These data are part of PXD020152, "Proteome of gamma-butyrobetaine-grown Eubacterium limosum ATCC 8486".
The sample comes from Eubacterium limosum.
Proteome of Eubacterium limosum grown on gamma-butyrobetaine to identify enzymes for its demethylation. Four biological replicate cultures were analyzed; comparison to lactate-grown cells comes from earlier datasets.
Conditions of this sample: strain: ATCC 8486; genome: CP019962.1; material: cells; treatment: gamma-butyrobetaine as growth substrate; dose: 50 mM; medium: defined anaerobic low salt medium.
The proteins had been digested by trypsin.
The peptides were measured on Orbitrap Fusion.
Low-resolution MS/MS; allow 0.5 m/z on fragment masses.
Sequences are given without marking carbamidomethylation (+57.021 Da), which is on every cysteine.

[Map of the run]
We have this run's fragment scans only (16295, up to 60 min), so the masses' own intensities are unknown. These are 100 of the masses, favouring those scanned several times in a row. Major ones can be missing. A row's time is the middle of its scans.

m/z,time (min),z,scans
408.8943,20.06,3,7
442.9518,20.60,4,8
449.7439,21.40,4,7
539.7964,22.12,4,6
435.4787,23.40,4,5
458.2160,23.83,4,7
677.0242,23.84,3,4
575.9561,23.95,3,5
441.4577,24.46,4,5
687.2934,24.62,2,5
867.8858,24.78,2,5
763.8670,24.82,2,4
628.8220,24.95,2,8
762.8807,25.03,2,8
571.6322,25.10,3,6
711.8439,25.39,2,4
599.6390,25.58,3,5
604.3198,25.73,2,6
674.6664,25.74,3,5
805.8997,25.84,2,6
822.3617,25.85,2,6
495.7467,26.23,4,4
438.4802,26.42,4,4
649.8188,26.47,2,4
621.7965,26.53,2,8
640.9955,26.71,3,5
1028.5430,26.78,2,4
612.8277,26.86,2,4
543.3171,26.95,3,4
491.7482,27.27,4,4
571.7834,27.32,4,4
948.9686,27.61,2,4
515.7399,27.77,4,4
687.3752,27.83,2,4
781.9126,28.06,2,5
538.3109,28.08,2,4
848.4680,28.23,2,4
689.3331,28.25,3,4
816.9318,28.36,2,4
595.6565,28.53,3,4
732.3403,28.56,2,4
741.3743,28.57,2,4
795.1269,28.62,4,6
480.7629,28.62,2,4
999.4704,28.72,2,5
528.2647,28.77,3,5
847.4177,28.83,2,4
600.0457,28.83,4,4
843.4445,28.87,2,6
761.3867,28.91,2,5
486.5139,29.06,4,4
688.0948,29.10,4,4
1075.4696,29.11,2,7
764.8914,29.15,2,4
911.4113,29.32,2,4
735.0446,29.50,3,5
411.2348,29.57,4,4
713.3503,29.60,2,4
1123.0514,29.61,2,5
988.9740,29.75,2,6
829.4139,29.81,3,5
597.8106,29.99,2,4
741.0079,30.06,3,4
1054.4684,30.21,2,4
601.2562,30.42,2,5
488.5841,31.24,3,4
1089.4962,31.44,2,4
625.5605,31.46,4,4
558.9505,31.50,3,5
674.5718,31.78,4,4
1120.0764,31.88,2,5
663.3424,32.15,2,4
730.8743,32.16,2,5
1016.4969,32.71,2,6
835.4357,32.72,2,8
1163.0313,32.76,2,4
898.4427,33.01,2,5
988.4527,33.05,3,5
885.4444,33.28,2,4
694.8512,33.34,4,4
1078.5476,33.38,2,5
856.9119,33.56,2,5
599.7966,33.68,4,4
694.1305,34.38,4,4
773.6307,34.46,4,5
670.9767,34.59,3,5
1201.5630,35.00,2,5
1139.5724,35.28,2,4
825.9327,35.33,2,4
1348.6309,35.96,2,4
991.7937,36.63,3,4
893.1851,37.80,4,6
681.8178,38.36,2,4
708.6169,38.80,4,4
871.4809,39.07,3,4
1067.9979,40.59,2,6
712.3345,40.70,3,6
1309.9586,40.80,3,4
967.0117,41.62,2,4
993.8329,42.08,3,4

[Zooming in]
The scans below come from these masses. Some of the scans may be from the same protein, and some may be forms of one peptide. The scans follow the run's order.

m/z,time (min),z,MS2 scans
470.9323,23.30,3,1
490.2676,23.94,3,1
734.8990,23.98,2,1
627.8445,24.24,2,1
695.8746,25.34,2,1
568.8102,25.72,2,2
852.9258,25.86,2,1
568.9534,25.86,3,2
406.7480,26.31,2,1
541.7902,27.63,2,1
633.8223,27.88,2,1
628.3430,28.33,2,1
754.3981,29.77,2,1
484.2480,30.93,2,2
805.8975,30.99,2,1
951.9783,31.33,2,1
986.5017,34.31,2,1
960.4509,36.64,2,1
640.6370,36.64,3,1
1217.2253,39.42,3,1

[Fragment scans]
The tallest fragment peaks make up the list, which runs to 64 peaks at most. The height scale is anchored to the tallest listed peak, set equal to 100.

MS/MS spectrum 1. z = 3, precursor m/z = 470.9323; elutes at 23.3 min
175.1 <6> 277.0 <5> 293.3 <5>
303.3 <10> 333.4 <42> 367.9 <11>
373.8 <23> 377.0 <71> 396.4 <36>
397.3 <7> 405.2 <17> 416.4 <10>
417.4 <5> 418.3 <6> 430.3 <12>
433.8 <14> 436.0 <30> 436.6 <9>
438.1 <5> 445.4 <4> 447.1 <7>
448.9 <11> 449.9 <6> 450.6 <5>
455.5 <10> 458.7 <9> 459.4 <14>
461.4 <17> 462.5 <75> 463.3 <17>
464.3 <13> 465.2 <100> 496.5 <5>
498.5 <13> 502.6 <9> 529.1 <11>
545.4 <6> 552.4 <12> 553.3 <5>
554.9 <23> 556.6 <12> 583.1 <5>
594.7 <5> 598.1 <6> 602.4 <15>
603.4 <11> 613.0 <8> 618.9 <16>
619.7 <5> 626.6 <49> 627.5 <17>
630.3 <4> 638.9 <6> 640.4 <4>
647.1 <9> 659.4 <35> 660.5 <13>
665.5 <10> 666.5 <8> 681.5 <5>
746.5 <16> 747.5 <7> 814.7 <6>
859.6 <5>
Likeliest peptide: RVPAQLSGGELQR (confidence 99%)
Ions assigned:
y1: 175.1
y2: 303.3
b6(2+): 333.4
b7-H2O(2+): 367.9
y7(2+): 373.8
b7(2+): 377.0
b8-H2O(2+) or a4: 396.4
b8(2+): 405.2
y3: 416.4
y8(2+): 430.3
b9(2+): 433.8
p-H2O(3+): 465.2
b10(2+): 498.5
y4: 545.4
b5: 552.4
b5+i: 553.3
b11(2+): 554.9
y5: 602.4
b12(2+) or y12-H2O(2+): 618.9
y6: 659.4
y6+i: 660.5
b6: 665.5
y7: 746.5
y7+i: 747.5
y8: 859.6

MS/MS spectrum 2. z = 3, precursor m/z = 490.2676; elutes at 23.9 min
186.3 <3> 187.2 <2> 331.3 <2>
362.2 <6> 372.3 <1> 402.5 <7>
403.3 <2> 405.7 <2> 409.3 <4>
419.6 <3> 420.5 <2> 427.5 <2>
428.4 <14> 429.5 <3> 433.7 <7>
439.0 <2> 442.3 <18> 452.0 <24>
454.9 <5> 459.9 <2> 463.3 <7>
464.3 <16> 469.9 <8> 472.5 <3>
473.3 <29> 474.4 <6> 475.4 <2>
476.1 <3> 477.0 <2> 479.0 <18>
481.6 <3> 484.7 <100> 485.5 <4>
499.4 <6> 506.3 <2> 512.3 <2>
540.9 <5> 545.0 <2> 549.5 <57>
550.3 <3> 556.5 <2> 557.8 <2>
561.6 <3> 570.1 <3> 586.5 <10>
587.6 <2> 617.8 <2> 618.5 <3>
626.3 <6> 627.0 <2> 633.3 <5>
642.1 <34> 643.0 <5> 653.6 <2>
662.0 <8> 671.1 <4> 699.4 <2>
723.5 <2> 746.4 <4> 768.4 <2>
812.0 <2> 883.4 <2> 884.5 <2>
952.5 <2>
Likeliest peptide: DAGKPYNHLAALAK (confidence 99%)
Ions assigned:
y4: 402.5
y4+i: 403.3
y12(3+): 428.4
b8(2+): 442.3
y5: 473.3
y5+i: 474.4
p-H2O(3+): 484.7
y10(2+): 549.5
b11(2+): 570.1
y6: 586.5
y6+i: 587.6
b12(2+): 626.3
y12(2+): 642.1
b13(2+): 662.0
y7: 723.5
b7: 746.4

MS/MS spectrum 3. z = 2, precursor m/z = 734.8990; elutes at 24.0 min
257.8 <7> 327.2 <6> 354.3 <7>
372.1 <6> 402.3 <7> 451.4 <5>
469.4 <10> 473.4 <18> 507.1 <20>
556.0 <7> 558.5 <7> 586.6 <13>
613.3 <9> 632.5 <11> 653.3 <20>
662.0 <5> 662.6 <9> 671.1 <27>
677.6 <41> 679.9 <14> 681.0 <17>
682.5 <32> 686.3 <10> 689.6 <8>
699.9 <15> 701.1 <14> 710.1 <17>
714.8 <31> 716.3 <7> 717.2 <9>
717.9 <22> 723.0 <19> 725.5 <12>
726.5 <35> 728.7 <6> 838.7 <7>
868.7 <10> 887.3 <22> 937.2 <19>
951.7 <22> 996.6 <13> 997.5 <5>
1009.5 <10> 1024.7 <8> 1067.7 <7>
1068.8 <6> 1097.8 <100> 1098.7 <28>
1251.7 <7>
Same neutral mass as scan 2, in a different charge state and at about the same time. The peaks in common include that scan's b13(2+), y4, y5 and y6.
Likeliest peptide: DAGKPYNHLAALAK (confidence 99%)
Ions assigned:
b4-H2O: 354.3
y4: 402.3
b5-H2O: 451.4
b5: 469.4
y5: 473.4
y6: 586.6
b6: 632.5
b13(2+): 662.0
y13(2+): 677.6
b9: 996.6
b9+i: 997.5
b10: 1067.7
y10: 1097.8
y10+i: 1098.7
b12: 1251.7

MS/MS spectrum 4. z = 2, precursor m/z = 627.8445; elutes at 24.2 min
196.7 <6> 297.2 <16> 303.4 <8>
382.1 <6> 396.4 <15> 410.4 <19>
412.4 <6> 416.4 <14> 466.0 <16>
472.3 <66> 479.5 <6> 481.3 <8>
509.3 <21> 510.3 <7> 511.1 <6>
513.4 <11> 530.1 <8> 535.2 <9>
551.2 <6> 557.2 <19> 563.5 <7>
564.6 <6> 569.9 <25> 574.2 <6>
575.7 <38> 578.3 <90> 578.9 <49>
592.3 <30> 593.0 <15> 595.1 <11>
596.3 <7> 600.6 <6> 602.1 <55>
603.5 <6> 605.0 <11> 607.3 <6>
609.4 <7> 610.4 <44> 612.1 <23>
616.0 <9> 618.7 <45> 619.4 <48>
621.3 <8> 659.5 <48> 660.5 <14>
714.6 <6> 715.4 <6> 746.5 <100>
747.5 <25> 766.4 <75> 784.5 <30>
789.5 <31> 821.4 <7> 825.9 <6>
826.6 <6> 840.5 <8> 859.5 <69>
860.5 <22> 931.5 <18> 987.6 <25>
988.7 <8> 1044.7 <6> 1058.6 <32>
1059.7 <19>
Relative to scan 1, the neutral mass is about 156.10 Da lighter. Shared peaks include that scan's y2, y3, y6, y7 and y8. Moved by the same mass: that scan's b5 to 396.4 (b4 here), b6 to 509.3 (b5 here).
Likeliest peptide: VPAQLSGGELQR (confidence 99%)
Ions assigned:
y2: 303.4
b4: 396.4
y3: 416.4
b5: 509.3
b5+i: 510.3
y11(2+) or b6-H2O: 578.3
p-H2O(2+): 618.7
y6: 659.5
y6+i: 660.5
y7: 746.5
y7+i: 747.5
b9-H2O: 821.4
y8: 859.5
y8+i: 860.5
y9: 987.6
y9+i: 988.7
y10: 1058.6
y10+i: 1059.7

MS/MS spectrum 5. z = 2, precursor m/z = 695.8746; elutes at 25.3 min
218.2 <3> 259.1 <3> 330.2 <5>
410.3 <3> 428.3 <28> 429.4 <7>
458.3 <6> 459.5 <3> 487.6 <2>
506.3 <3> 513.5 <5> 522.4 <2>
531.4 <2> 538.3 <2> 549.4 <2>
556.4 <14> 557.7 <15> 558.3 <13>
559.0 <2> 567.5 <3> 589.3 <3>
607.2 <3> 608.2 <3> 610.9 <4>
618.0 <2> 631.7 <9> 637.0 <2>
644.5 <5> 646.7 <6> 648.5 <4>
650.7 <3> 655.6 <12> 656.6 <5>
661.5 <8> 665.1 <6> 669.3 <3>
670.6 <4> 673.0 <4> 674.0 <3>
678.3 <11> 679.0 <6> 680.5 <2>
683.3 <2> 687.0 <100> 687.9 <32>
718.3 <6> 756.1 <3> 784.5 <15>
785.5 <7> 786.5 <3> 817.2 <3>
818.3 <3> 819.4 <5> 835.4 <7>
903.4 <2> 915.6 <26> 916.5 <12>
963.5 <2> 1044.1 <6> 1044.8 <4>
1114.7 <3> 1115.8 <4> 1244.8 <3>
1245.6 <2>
Likeliest peptide: EFAQMEVKPIAK (confidence 99%)
Ions assigned:
y2: 218.2
b2-H2O: 259.1
b3-H2O: 330.2
y4-H2O: 410.3
y4: 428.3
y4+i: 429.4
y5: 556.4
y10(2+): 557.7
b5-H2O: 589.3
b5: 607.2
y11(2+): 631.7
y6: 655.6
y6+i: 656.6
p-H2O(2+): 687.0
b6-H2O: 718.3
y7: 784.5
y7+i: 785.5
b7-NH3: 818.3
b7: 835.4
y8: 915.6
y8+i: 916.5
b8: 963.5
y10: 1114.7

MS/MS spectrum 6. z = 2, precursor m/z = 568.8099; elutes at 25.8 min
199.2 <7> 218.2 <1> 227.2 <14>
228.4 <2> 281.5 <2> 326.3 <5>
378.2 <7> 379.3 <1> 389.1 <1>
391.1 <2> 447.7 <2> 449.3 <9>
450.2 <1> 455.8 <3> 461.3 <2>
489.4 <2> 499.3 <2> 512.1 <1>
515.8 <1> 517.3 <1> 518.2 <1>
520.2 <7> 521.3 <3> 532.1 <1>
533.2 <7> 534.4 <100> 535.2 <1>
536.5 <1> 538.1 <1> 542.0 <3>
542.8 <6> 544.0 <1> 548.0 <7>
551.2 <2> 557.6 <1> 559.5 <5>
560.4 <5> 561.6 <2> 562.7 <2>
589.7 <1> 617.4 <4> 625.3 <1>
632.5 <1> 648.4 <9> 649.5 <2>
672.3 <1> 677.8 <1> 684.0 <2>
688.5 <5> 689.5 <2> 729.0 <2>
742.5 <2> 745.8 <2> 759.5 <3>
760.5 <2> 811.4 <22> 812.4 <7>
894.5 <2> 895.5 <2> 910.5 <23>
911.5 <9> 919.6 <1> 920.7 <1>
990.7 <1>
Likeliest peptide: LLVYQAACAK (confidence 99%)
Ions assigned:
a2: 199.2
b2: 227.2
b3: 326.3
y3: 378.2
y3+i: 379.3
y4: 449.3
y4+i: 450.2
y8(2+): 455.8
a4: 461.3
y5: 520.2
y5+i: 521.3
b5: 617.4
y6: 648.4
y6+i: 649.5
b6: 688.5
b6+i: 689.5
b7-NH3: 742.5
b7: 759.5
b7+i: 760.5
y7: 811.4
y7+i: 812.4
y8: 910.5
y8+i: 911.5

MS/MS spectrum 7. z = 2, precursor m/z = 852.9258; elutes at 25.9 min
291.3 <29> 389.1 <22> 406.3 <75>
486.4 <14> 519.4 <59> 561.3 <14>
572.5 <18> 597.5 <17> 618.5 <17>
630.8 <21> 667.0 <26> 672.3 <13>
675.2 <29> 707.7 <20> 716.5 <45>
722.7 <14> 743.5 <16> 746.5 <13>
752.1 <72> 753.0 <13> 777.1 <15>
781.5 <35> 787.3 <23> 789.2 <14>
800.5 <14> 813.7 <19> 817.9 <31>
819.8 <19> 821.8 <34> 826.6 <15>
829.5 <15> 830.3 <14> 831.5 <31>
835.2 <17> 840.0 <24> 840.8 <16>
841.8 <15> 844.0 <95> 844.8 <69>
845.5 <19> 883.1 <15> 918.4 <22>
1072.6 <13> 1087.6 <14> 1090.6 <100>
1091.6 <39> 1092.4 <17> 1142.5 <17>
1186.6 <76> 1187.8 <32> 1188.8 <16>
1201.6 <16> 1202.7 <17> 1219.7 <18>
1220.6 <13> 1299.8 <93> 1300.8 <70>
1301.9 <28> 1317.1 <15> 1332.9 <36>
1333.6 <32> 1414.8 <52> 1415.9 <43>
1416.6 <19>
Likeliest peptide: TTAVLEGDHYVLN(deam)GSK (confidence 98%)
Ions assigned:
y3: 291.3
y4: 406.3
b5: 486.4
y5: 519.4
b6-H2O: 597.5
y6: 618.5
y12(2+): 667.0
y13(2+): 716.5
y14(2+): 752.1
y7: 781.5
p-H2O(2+): 844.0
b10: 1087.6
y10: 1090.6
y10+i: 1091.6
b11: 1186.6
b11+i: 1187.8
y11: 1219.7
y11+i: 1220.6
b12: 1299.8
b12+i: 1300.8
y12: 1332.9
b13: 1414.8
b13+i: 1415.9

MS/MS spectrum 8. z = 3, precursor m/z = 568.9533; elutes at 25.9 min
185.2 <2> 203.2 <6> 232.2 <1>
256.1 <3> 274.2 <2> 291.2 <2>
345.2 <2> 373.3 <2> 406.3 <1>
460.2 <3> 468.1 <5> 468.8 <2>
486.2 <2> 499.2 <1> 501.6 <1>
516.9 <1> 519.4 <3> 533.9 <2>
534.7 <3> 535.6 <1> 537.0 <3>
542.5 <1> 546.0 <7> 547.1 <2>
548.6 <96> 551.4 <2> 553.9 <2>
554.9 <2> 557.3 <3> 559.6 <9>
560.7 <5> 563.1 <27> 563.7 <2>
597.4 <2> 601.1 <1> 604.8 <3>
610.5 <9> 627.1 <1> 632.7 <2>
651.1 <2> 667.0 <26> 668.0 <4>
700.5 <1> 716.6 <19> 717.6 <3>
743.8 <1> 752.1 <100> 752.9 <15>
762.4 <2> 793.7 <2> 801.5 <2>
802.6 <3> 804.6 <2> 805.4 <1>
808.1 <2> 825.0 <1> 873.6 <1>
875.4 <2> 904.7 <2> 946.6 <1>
The same neutral mass as scan 7, at another charge and at about the same time. Recurring here: scan 7's y5, y12(2+), y13(2+) and y14(2+).
Likeliest peptide: TTAVLEGDHYVLN(deam)GSK (confidence 98%)
Ions assigned:
b2: 203.2
b3-H2O: 256.1
b4: 373.3
y8(2+): 460.2
y5: 519.4
y10-H2O(2+): 537.0
y10(2+): 546.0
p-H2O(3+): 563.1
y11(2+): 610.5
y12(2+): 667.0
y13(2+): 716.6
y14(2+): 752.1
y15(2+): 802.6

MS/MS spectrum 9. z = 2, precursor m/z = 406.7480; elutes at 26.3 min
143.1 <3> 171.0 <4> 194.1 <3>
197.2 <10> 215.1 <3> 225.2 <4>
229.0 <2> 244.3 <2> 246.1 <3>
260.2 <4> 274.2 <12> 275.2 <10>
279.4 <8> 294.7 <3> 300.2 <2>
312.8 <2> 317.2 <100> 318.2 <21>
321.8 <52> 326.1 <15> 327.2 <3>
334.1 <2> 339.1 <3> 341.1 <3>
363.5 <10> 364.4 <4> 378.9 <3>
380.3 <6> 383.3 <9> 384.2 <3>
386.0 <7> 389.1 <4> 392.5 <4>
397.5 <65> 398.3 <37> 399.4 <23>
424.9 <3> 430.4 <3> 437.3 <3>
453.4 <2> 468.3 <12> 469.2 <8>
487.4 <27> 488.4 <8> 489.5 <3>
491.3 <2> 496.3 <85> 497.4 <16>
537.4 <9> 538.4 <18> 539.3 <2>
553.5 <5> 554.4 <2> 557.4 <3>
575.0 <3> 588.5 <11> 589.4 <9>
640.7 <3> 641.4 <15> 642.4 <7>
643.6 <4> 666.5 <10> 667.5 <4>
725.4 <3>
Likeliest peptide: GLPVEGLK (confidence 70%)
Ions assigned:
a2: 143.1
b2: 171.0
y2: 260.2
y3-NH3: 300.2
y3: 317.2
y6(2+): 321.8
p-H2O(2+): 397.5
a5: 468.3
b5: 496.3
b5+i: 497.4
b6: 553.5
b6+i: 554.4
b7: 666.5
b7+i: 667.5

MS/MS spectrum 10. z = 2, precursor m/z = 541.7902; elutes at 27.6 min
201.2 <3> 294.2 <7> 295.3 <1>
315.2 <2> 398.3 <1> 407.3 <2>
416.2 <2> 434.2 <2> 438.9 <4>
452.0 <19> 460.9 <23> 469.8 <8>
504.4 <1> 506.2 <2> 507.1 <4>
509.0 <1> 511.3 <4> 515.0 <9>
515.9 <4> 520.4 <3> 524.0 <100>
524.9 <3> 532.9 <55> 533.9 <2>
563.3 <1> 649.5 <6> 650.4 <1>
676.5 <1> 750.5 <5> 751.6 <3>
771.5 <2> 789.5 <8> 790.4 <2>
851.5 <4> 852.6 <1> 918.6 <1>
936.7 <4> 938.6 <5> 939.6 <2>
Likeliest peptide: GSSTTELIFK (confidence 99%)
Ions assigned:
y2: 294.2
b4-H2O: 315.2
y3: 407.3
b5-H2O: 416.2
b5: 434.2
y8-H2O(2+): 460.9
y8(2+): 469.8
y4: 520.4
p-H2O(2+): 532.9
b6: 563.3
y5: 649.5
y5+i: 650.4
y6: 750.5
y6+i: 751.6
b8-H2O: 771.5
b8: 789.5
b8+i: 790.4
y7: 851.5
y7+i: 852.6
b9: 936.7
y8: 938.6
y8+i: 939.6

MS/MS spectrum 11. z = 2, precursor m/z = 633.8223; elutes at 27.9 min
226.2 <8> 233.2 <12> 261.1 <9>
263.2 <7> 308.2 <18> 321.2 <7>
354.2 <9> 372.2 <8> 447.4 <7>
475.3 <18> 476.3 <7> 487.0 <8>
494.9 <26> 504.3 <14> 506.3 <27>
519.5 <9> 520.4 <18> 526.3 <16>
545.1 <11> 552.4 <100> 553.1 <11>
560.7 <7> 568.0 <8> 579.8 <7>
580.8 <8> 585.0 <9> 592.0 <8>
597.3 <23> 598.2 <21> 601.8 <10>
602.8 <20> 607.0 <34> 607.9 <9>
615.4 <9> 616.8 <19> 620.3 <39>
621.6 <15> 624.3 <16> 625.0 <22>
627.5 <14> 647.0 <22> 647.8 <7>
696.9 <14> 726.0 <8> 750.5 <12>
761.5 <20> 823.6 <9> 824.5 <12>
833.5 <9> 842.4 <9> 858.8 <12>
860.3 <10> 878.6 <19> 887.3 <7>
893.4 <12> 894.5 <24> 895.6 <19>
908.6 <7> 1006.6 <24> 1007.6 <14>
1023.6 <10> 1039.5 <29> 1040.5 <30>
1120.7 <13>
Likeliest peptide: YPQQEDFVLK (confidence 99%)
Ions assigned:
a2: 233.2
b2: 261.1
b3-NH3: 372.2
y4: 506.3
y9(2+): 552.4
y5: 621.6
p-H2O(2+): 625.0
y6: 750.5
b6: 761.5
y7: 878.6
b7: 908.6
y8: 1006.6
b9: 1120.7

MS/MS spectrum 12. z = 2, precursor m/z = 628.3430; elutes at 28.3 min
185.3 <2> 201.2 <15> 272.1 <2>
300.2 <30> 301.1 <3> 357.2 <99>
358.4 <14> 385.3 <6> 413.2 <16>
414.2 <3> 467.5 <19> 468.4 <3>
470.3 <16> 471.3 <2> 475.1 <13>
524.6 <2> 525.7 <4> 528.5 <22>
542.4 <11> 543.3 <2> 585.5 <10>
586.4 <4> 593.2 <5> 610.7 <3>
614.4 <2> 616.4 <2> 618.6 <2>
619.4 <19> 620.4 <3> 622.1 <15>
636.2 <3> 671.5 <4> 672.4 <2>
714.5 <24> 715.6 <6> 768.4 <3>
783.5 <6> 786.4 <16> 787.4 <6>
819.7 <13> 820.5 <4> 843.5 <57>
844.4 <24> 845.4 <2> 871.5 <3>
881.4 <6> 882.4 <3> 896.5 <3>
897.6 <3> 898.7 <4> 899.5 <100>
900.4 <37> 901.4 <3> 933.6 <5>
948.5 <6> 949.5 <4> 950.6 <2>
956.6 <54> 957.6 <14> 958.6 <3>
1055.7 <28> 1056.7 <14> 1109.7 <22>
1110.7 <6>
Likeliest peptide: AEVIEEDIPIK (confidence 99%)
Ions assigned:
b2: 201.2
a3: 272.1
b3: 300.2
y3: 357.2
y3+i: 358.4
a4: 385.3
b4: 413.2
b4+i: 414.2
y4: 470.3
y4+i: 471.3
y9(2+): 528.5
b5: 542.4
b5+i: 543.3
y5: 585.5
y5+i: 586.4
p-H2O(2+): 619.4
b6: 671.5
b6+i: 672.4
y6: 714.5
y6+i: 715.6
b7-H2O: 768.4
b7: 786.4
b7+i: 787.4
y7: 843.5
y7+i: 844.4
a8: 871.5
b8-H2O: 881.4
b8-H2O+i: 882.4
b8: 899.5
b8+i: 900.4
y8: 956.6
y8+i: 957.6
y9: 1055.7
y9+i: 1056.7
b10: 1109.7
b10+i: 1110.7

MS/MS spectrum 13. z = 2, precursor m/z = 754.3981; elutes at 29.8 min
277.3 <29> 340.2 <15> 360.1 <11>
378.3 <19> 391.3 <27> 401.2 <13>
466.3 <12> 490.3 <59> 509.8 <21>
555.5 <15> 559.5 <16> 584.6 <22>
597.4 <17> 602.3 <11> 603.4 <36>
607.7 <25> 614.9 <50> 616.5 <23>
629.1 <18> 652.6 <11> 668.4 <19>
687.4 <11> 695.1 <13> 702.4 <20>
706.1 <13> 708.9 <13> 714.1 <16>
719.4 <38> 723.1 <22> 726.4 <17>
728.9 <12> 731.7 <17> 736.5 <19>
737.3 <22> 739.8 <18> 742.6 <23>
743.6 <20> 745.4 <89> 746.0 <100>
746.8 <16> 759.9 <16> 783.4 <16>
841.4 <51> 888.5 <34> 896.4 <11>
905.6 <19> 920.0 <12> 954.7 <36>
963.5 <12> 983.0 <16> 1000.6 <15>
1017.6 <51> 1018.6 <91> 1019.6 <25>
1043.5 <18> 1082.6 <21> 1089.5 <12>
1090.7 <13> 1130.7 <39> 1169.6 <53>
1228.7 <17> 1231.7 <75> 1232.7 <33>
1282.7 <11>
Likeliest peptide: IYTIEEGVIVEDK (confidence 99%)
Ions assigned:
b2: 277.3
b3: 378.3
y3: 391.3
y4: 490.3
b5-H2O: 602.3
y5: 603.4
y11(2+): 616.5
y6: 702.4
p-H2O(2+): 745.4
y8: 888.5
b8: 905.6
b9-H2O: 1000.6
y9: 1017.6
b9: 1018.6
b9+i: 1019.6
y10: 1130.7
b11-H2O: 1228.7
y11: 1231.7
y11+i: 1232.7

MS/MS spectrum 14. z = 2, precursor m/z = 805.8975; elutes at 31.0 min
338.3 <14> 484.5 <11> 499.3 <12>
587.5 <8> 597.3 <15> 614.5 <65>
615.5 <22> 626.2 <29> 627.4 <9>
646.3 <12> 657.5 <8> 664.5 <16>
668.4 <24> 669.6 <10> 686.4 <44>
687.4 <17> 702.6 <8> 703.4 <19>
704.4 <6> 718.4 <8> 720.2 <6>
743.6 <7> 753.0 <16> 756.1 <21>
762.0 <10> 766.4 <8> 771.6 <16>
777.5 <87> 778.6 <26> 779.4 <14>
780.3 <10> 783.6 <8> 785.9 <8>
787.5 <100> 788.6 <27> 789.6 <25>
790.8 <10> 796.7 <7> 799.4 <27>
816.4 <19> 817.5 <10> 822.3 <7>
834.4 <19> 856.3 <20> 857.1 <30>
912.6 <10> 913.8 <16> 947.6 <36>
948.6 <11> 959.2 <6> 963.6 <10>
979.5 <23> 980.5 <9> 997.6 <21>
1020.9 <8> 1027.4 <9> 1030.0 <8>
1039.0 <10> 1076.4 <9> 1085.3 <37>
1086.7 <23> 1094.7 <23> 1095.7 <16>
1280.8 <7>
Likeliest peptide: EMAGQFGIYPEQLK (confidence 90%)
Ions assigned:
b5-H2O: 499.3
y5: 614.5
y5+i: 615.5
b6-H2O: 646.3
b6: 664.5
b7-H2O: 703.4
y6: 777.5
y6+i: 778.6
b8-H2O: 816.4
b8: 834.4
y8: 947.6
y8+i: 948.6
b9-H2O: 979.5
b9: 997.6
y9 or b10: 1094.7

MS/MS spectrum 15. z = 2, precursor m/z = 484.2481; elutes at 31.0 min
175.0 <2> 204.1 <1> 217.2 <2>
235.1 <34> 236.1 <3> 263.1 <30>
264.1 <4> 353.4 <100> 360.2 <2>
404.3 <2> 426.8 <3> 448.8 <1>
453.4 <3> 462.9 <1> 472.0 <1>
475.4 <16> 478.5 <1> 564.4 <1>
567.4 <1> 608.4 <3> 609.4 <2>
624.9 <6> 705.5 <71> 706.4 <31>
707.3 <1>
Likeliest peptide: DFPGFSIGK (confidence 99%)
Ions assigned:
a2: 235.1
b2: 263.1
y7(2+): 353.4
y8(2+): 426.8
p-H2O(2+): 475.4
y6: 608.4
y6+i: 609.4
y7: 705.5
y7+i: 706.4

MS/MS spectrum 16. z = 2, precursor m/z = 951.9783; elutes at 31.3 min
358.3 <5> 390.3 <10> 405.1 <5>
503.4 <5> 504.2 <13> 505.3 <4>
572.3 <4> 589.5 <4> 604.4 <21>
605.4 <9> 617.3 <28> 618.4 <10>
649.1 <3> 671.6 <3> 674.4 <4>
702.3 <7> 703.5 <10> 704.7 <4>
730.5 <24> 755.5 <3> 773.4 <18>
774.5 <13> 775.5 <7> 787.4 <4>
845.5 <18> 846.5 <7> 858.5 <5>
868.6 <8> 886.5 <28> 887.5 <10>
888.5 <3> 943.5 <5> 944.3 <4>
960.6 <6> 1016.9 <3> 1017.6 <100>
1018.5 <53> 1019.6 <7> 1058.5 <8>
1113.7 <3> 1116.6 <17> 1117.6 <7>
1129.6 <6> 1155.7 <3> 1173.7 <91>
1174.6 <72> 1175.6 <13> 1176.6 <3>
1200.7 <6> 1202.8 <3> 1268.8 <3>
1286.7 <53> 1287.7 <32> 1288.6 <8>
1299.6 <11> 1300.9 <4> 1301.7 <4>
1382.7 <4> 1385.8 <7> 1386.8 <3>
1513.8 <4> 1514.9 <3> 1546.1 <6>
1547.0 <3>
Likeliest peptide: unassigned

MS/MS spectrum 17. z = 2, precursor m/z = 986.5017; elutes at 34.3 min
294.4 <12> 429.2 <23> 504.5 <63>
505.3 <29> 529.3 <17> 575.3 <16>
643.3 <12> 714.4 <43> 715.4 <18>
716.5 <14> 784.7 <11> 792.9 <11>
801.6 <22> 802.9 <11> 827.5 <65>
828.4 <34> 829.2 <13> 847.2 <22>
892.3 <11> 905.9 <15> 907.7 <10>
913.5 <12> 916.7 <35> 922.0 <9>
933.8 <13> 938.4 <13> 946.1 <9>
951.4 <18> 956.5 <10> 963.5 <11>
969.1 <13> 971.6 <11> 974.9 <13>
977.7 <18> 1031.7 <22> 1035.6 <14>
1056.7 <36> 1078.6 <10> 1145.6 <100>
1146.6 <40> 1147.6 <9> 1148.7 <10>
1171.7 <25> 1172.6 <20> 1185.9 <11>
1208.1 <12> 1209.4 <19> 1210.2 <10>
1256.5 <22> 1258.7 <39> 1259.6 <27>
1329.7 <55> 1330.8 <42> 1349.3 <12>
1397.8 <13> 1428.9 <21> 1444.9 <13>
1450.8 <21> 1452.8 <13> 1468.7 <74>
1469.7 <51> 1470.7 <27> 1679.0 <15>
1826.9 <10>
Likeliest peptide: DSDIIVAINN(deam)DPEAPIFK (confidence 95%)
Ions assigned:
y2: 294.4
y4: 504.5
y4+i: 505.3
y5: 575.3
b6: 643.3
b7: 714.4
b7+i: 715.4
y7: 801.6
b8: 827.5
b8+i: 828.4
a9: 913.5
y8: 916.7
p-H2O(2+): 977.7
y9: 1031.7
b10: 1056.7
y10: 1145.6
y10+i: 1146.6
b11: 1171.7
b11+i: 1172.6
y11: 1258.7
y11+i: 1259.6
y12: 1329.7
y12+i: 1330.8
b13: 1397.8
y13: 1428.9
b14-H2O: 1450.8
b14: 1468.7
b14+i: 1469.7
b16: 1679.0

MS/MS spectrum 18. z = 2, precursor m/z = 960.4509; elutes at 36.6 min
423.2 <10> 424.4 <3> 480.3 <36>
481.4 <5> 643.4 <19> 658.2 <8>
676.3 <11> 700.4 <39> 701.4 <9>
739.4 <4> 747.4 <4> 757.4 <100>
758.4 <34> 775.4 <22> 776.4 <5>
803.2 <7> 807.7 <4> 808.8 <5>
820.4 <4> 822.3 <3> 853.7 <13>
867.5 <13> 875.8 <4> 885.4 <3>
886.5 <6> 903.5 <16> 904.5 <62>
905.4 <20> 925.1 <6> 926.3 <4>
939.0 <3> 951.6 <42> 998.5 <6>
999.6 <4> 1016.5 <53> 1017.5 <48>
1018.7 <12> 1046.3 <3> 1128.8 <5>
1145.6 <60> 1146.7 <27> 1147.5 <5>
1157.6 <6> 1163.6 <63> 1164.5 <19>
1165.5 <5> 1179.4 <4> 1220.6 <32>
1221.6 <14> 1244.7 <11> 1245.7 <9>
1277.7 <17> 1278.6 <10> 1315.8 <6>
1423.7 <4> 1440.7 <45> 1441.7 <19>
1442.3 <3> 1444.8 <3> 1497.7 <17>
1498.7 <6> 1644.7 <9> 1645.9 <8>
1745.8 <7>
Likeliest peptide: DVTCEAVQLFGGYGFTR (confidence 99%)
Ions assigned:
y3: 423.2
y3+i: 424.4
y4: 480.3
y4+i: 481.4
y5: 643.4
b6-H2O: 658.2
b6: 676.3
y6: 700.4
y6+i: 701.4
y7-H2O: 739.4
a7: 747.4
y7: 757.4
y7+i: 758.4
b7: 775.4
b7+i: 776.4
y14(2+): 803.2
y15(2+): 853.7
b8-H2O: 885.4
b8: 903.5
y8: 904.5
y8+i: 905.4
p-H2O(2+): 951.6
b9-H2O: 998.5
b9: 1016.5
y9: 1017.5
y9+i: 1018.7
y10: 1145.6
y10+i: 1146.7
b10: 1163.6
b10+i: 1164.5
b11: 1220.6
b11+i: 1221.6
y11: 1244.7
y11+i: 1245.7
b12: 1277.7
b12+i: 1278.6
y12: 1315.8
b13-NH3: 1423.7
b13: 1440.7
b13+i: 1441.7
y13: 1444.8
b14: 1497.7
b14+i: 1498.7
b15: 1644.7
b15+i: 1645.9
b16: 1745.8

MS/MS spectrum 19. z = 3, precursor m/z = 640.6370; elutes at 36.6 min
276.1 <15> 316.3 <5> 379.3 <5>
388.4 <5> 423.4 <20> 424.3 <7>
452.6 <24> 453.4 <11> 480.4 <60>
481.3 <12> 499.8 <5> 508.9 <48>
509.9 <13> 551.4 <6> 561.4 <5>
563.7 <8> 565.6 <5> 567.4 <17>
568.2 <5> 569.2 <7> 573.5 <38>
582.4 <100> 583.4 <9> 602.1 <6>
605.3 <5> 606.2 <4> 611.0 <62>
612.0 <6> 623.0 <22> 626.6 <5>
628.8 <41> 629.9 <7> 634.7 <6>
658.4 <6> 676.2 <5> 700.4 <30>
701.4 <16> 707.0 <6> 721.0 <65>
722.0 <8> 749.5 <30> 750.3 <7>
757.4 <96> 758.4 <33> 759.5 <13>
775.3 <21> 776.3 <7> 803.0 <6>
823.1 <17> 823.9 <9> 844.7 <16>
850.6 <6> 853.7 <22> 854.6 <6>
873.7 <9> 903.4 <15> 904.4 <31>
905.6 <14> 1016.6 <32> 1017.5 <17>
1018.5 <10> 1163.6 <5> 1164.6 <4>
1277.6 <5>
Same neutral mass as scan 18, at another charge and at about the same time. The peaks in common include scan 18's b12, y3, y4, y6, y7, y8, y14(2+) and y15(2+).
Likeliest peptide: DVTCEAVQLFGGYGFTR (confidence 99%)
Ions assigned:
y2: 276.1
b3: 316.3
y7(2+): 379.3
y3: 423.4
y3+i: 424.3
y8(2+) or b8(2+): 452.6
y4: 480.4
y4+i: 481.3
b9-H2O(2+): 499.8
b9(2+): 508.9
y10(2+): 573.5
b10(2+): 582.4
b5: 605.3
b11(2+): 611.0
y11(2+): 623.0
p-H2O(3+): 634.7
y12(2+): 658.4
b6: 676.2
y6: 700.4
y6+i: 701.4
b13(2+): 721.0
b14(2+): 749.5
y7: 757.4
y7+i: 758.4
b7: 775.3
b7+i: 776.3
y14(2+): 803.0
b15(2+): 823.1
y15(2+): 853.7
b16(2+): 873.7
b8: 903.4
y8: 904.4
y8+i: 905.6
b9: 1016.6
b10: 1163.6
b10+i: 1164.6
b12: 1277.6

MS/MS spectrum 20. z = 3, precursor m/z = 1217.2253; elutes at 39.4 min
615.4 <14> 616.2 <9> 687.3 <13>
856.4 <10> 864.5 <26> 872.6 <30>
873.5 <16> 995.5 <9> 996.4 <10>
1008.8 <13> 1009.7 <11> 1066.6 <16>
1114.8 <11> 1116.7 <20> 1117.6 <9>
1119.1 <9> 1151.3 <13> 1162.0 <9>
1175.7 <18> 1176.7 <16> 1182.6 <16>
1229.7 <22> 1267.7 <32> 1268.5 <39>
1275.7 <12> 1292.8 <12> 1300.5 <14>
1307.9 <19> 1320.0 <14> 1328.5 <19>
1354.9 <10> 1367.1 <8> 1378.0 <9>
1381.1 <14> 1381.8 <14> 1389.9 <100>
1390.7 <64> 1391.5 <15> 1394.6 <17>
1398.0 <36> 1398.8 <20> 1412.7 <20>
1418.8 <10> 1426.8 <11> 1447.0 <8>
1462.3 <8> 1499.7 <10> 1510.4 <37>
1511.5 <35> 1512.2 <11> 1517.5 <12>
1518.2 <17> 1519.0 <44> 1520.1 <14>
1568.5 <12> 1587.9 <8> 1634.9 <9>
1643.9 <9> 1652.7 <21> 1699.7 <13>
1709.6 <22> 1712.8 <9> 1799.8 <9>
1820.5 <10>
Likeliest peptide: LAEAGM(ox)LGIPFPEEYGGAGMDNLAYAMCVEEISK (confidence 55%)
Ions assigned:
y10(2+): 615.4
y7: 864.5
b9: 872.6
b9+i: 873.5
y8: 995.5
y19(2+): 1008.8
y9: 1066.6
b11: 1116.7
b11+i: 1117.6
b22(2+): 1119.1
b23(2+): 1175.7
y10: 1229.7
y23(2+): 1267.7
b25(2+): 1292.8
b26(2+): 1328.5
y25(2+): 1389.9
b30(2+): 1587.9
b15: 1634.9
b31(2+): 1652.7

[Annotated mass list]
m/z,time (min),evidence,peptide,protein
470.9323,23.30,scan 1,RVPAQLSGGELQR,ABC transporter ATP-binding protein (A0AAC9QRE3)
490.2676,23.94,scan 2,DAGKPYNHLAALAK,Acyl-CoA dehydrogenase (A0A6N2YP58)
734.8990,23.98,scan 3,DAGKPYNHLAALAK,Acyl-CoA dehydrogenase (A0A6N2YP58)
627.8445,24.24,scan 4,VPAQLSGGELQR,ABC transporter ATP-binding protein (A0AAC9QRE3)
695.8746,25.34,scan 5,EFAQMEVKPIAK,Acyl-CoA dehydrogenase (A0A6N2YP58)
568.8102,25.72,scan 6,LLVYQAACAK,Acyl-CoA dehydrogenase (A0A6N2YP58)
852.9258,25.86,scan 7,TTAVLEGDHYVLN(deam)GSK,Acyl-CoA dehydrogenase (A0A6N2YP58)
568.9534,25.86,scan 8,TTAVLEGDHYVLN(deam)GSK,Acyl-CoA dehydrogenase (A0A6N2YP58)
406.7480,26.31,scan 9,GLPVEGLK (uncertain),"Acyl-CoA dehydrogenase (A0A6N2YP58), if the peptide is right"
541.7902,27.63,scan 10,GSSTTELIFK,Acyl-CoA dehydrogenase (A0A6N2YP58)
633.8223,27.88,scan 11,YPQQEDFVLK,ABC transporter ATP-binding protein (A0AAC9QRE3)
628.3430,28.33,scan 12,AEVIEEDIPIK,Acyl-CoA dehydrogenase (A0A6N2YP58)
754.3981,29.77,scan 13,IYTIEEGVIVEDK,ABC transporter ATP-binding protein (A0AAC9QRE3)
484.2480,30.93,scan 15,DFPGFSIGK,Acyl-CoA dehydrogenase (A0A6N2YP58)
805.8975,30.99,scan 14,EMAGQFGIYPEQLK,ABC transporter ATP-binding protein (A0AAC9QRE3)
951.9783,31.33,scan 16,unassigned,-
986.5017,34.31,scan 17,DSDIIVAINN(deam)DPEAPIFK,Acyl-CoA dehydrogenase (A0A6N2YP58)
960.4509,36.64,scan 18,DVTCEAVQLFGGYGFTR,Acyl-CoA dehydrogenase (A0A6N2YP58)
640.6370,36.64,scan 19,DVTCEAVQLFGGYGFTR,Acyl-CoA dehydrogenase (A0A6N2YP58)
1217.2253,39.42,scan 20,LAEAGM(ox)LGIPFPEEYGGAGMDNLAYAMCVEEISK (uncertain),"Acyl-CoA dehydrogenase (A0A6N2YP58), if the peptide is right"

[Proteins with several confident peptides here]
- Scans 1, 4, 11, 13 and 14: 5 peptides of ABC transporter ATP-binding protein (B2M23_01775, A0AAC9QRE3). These scans cover residues 12-21, 120-146 and 209-221 of its 228 residues.
- Scans 2, 3, 5, 6, 7, 8, 10, 12, 15, 17, 18 and 19: 9 peptides of Acyl-CoA dehydrogenase (acdA_1, A0A6N2YP58). These scans cover residues 174-184, 286-303, 417-428, 538-553, 588-596, 605-614, 696-719 and 728-744 of its 779 residues. Scans 9 and 20 may belong here too.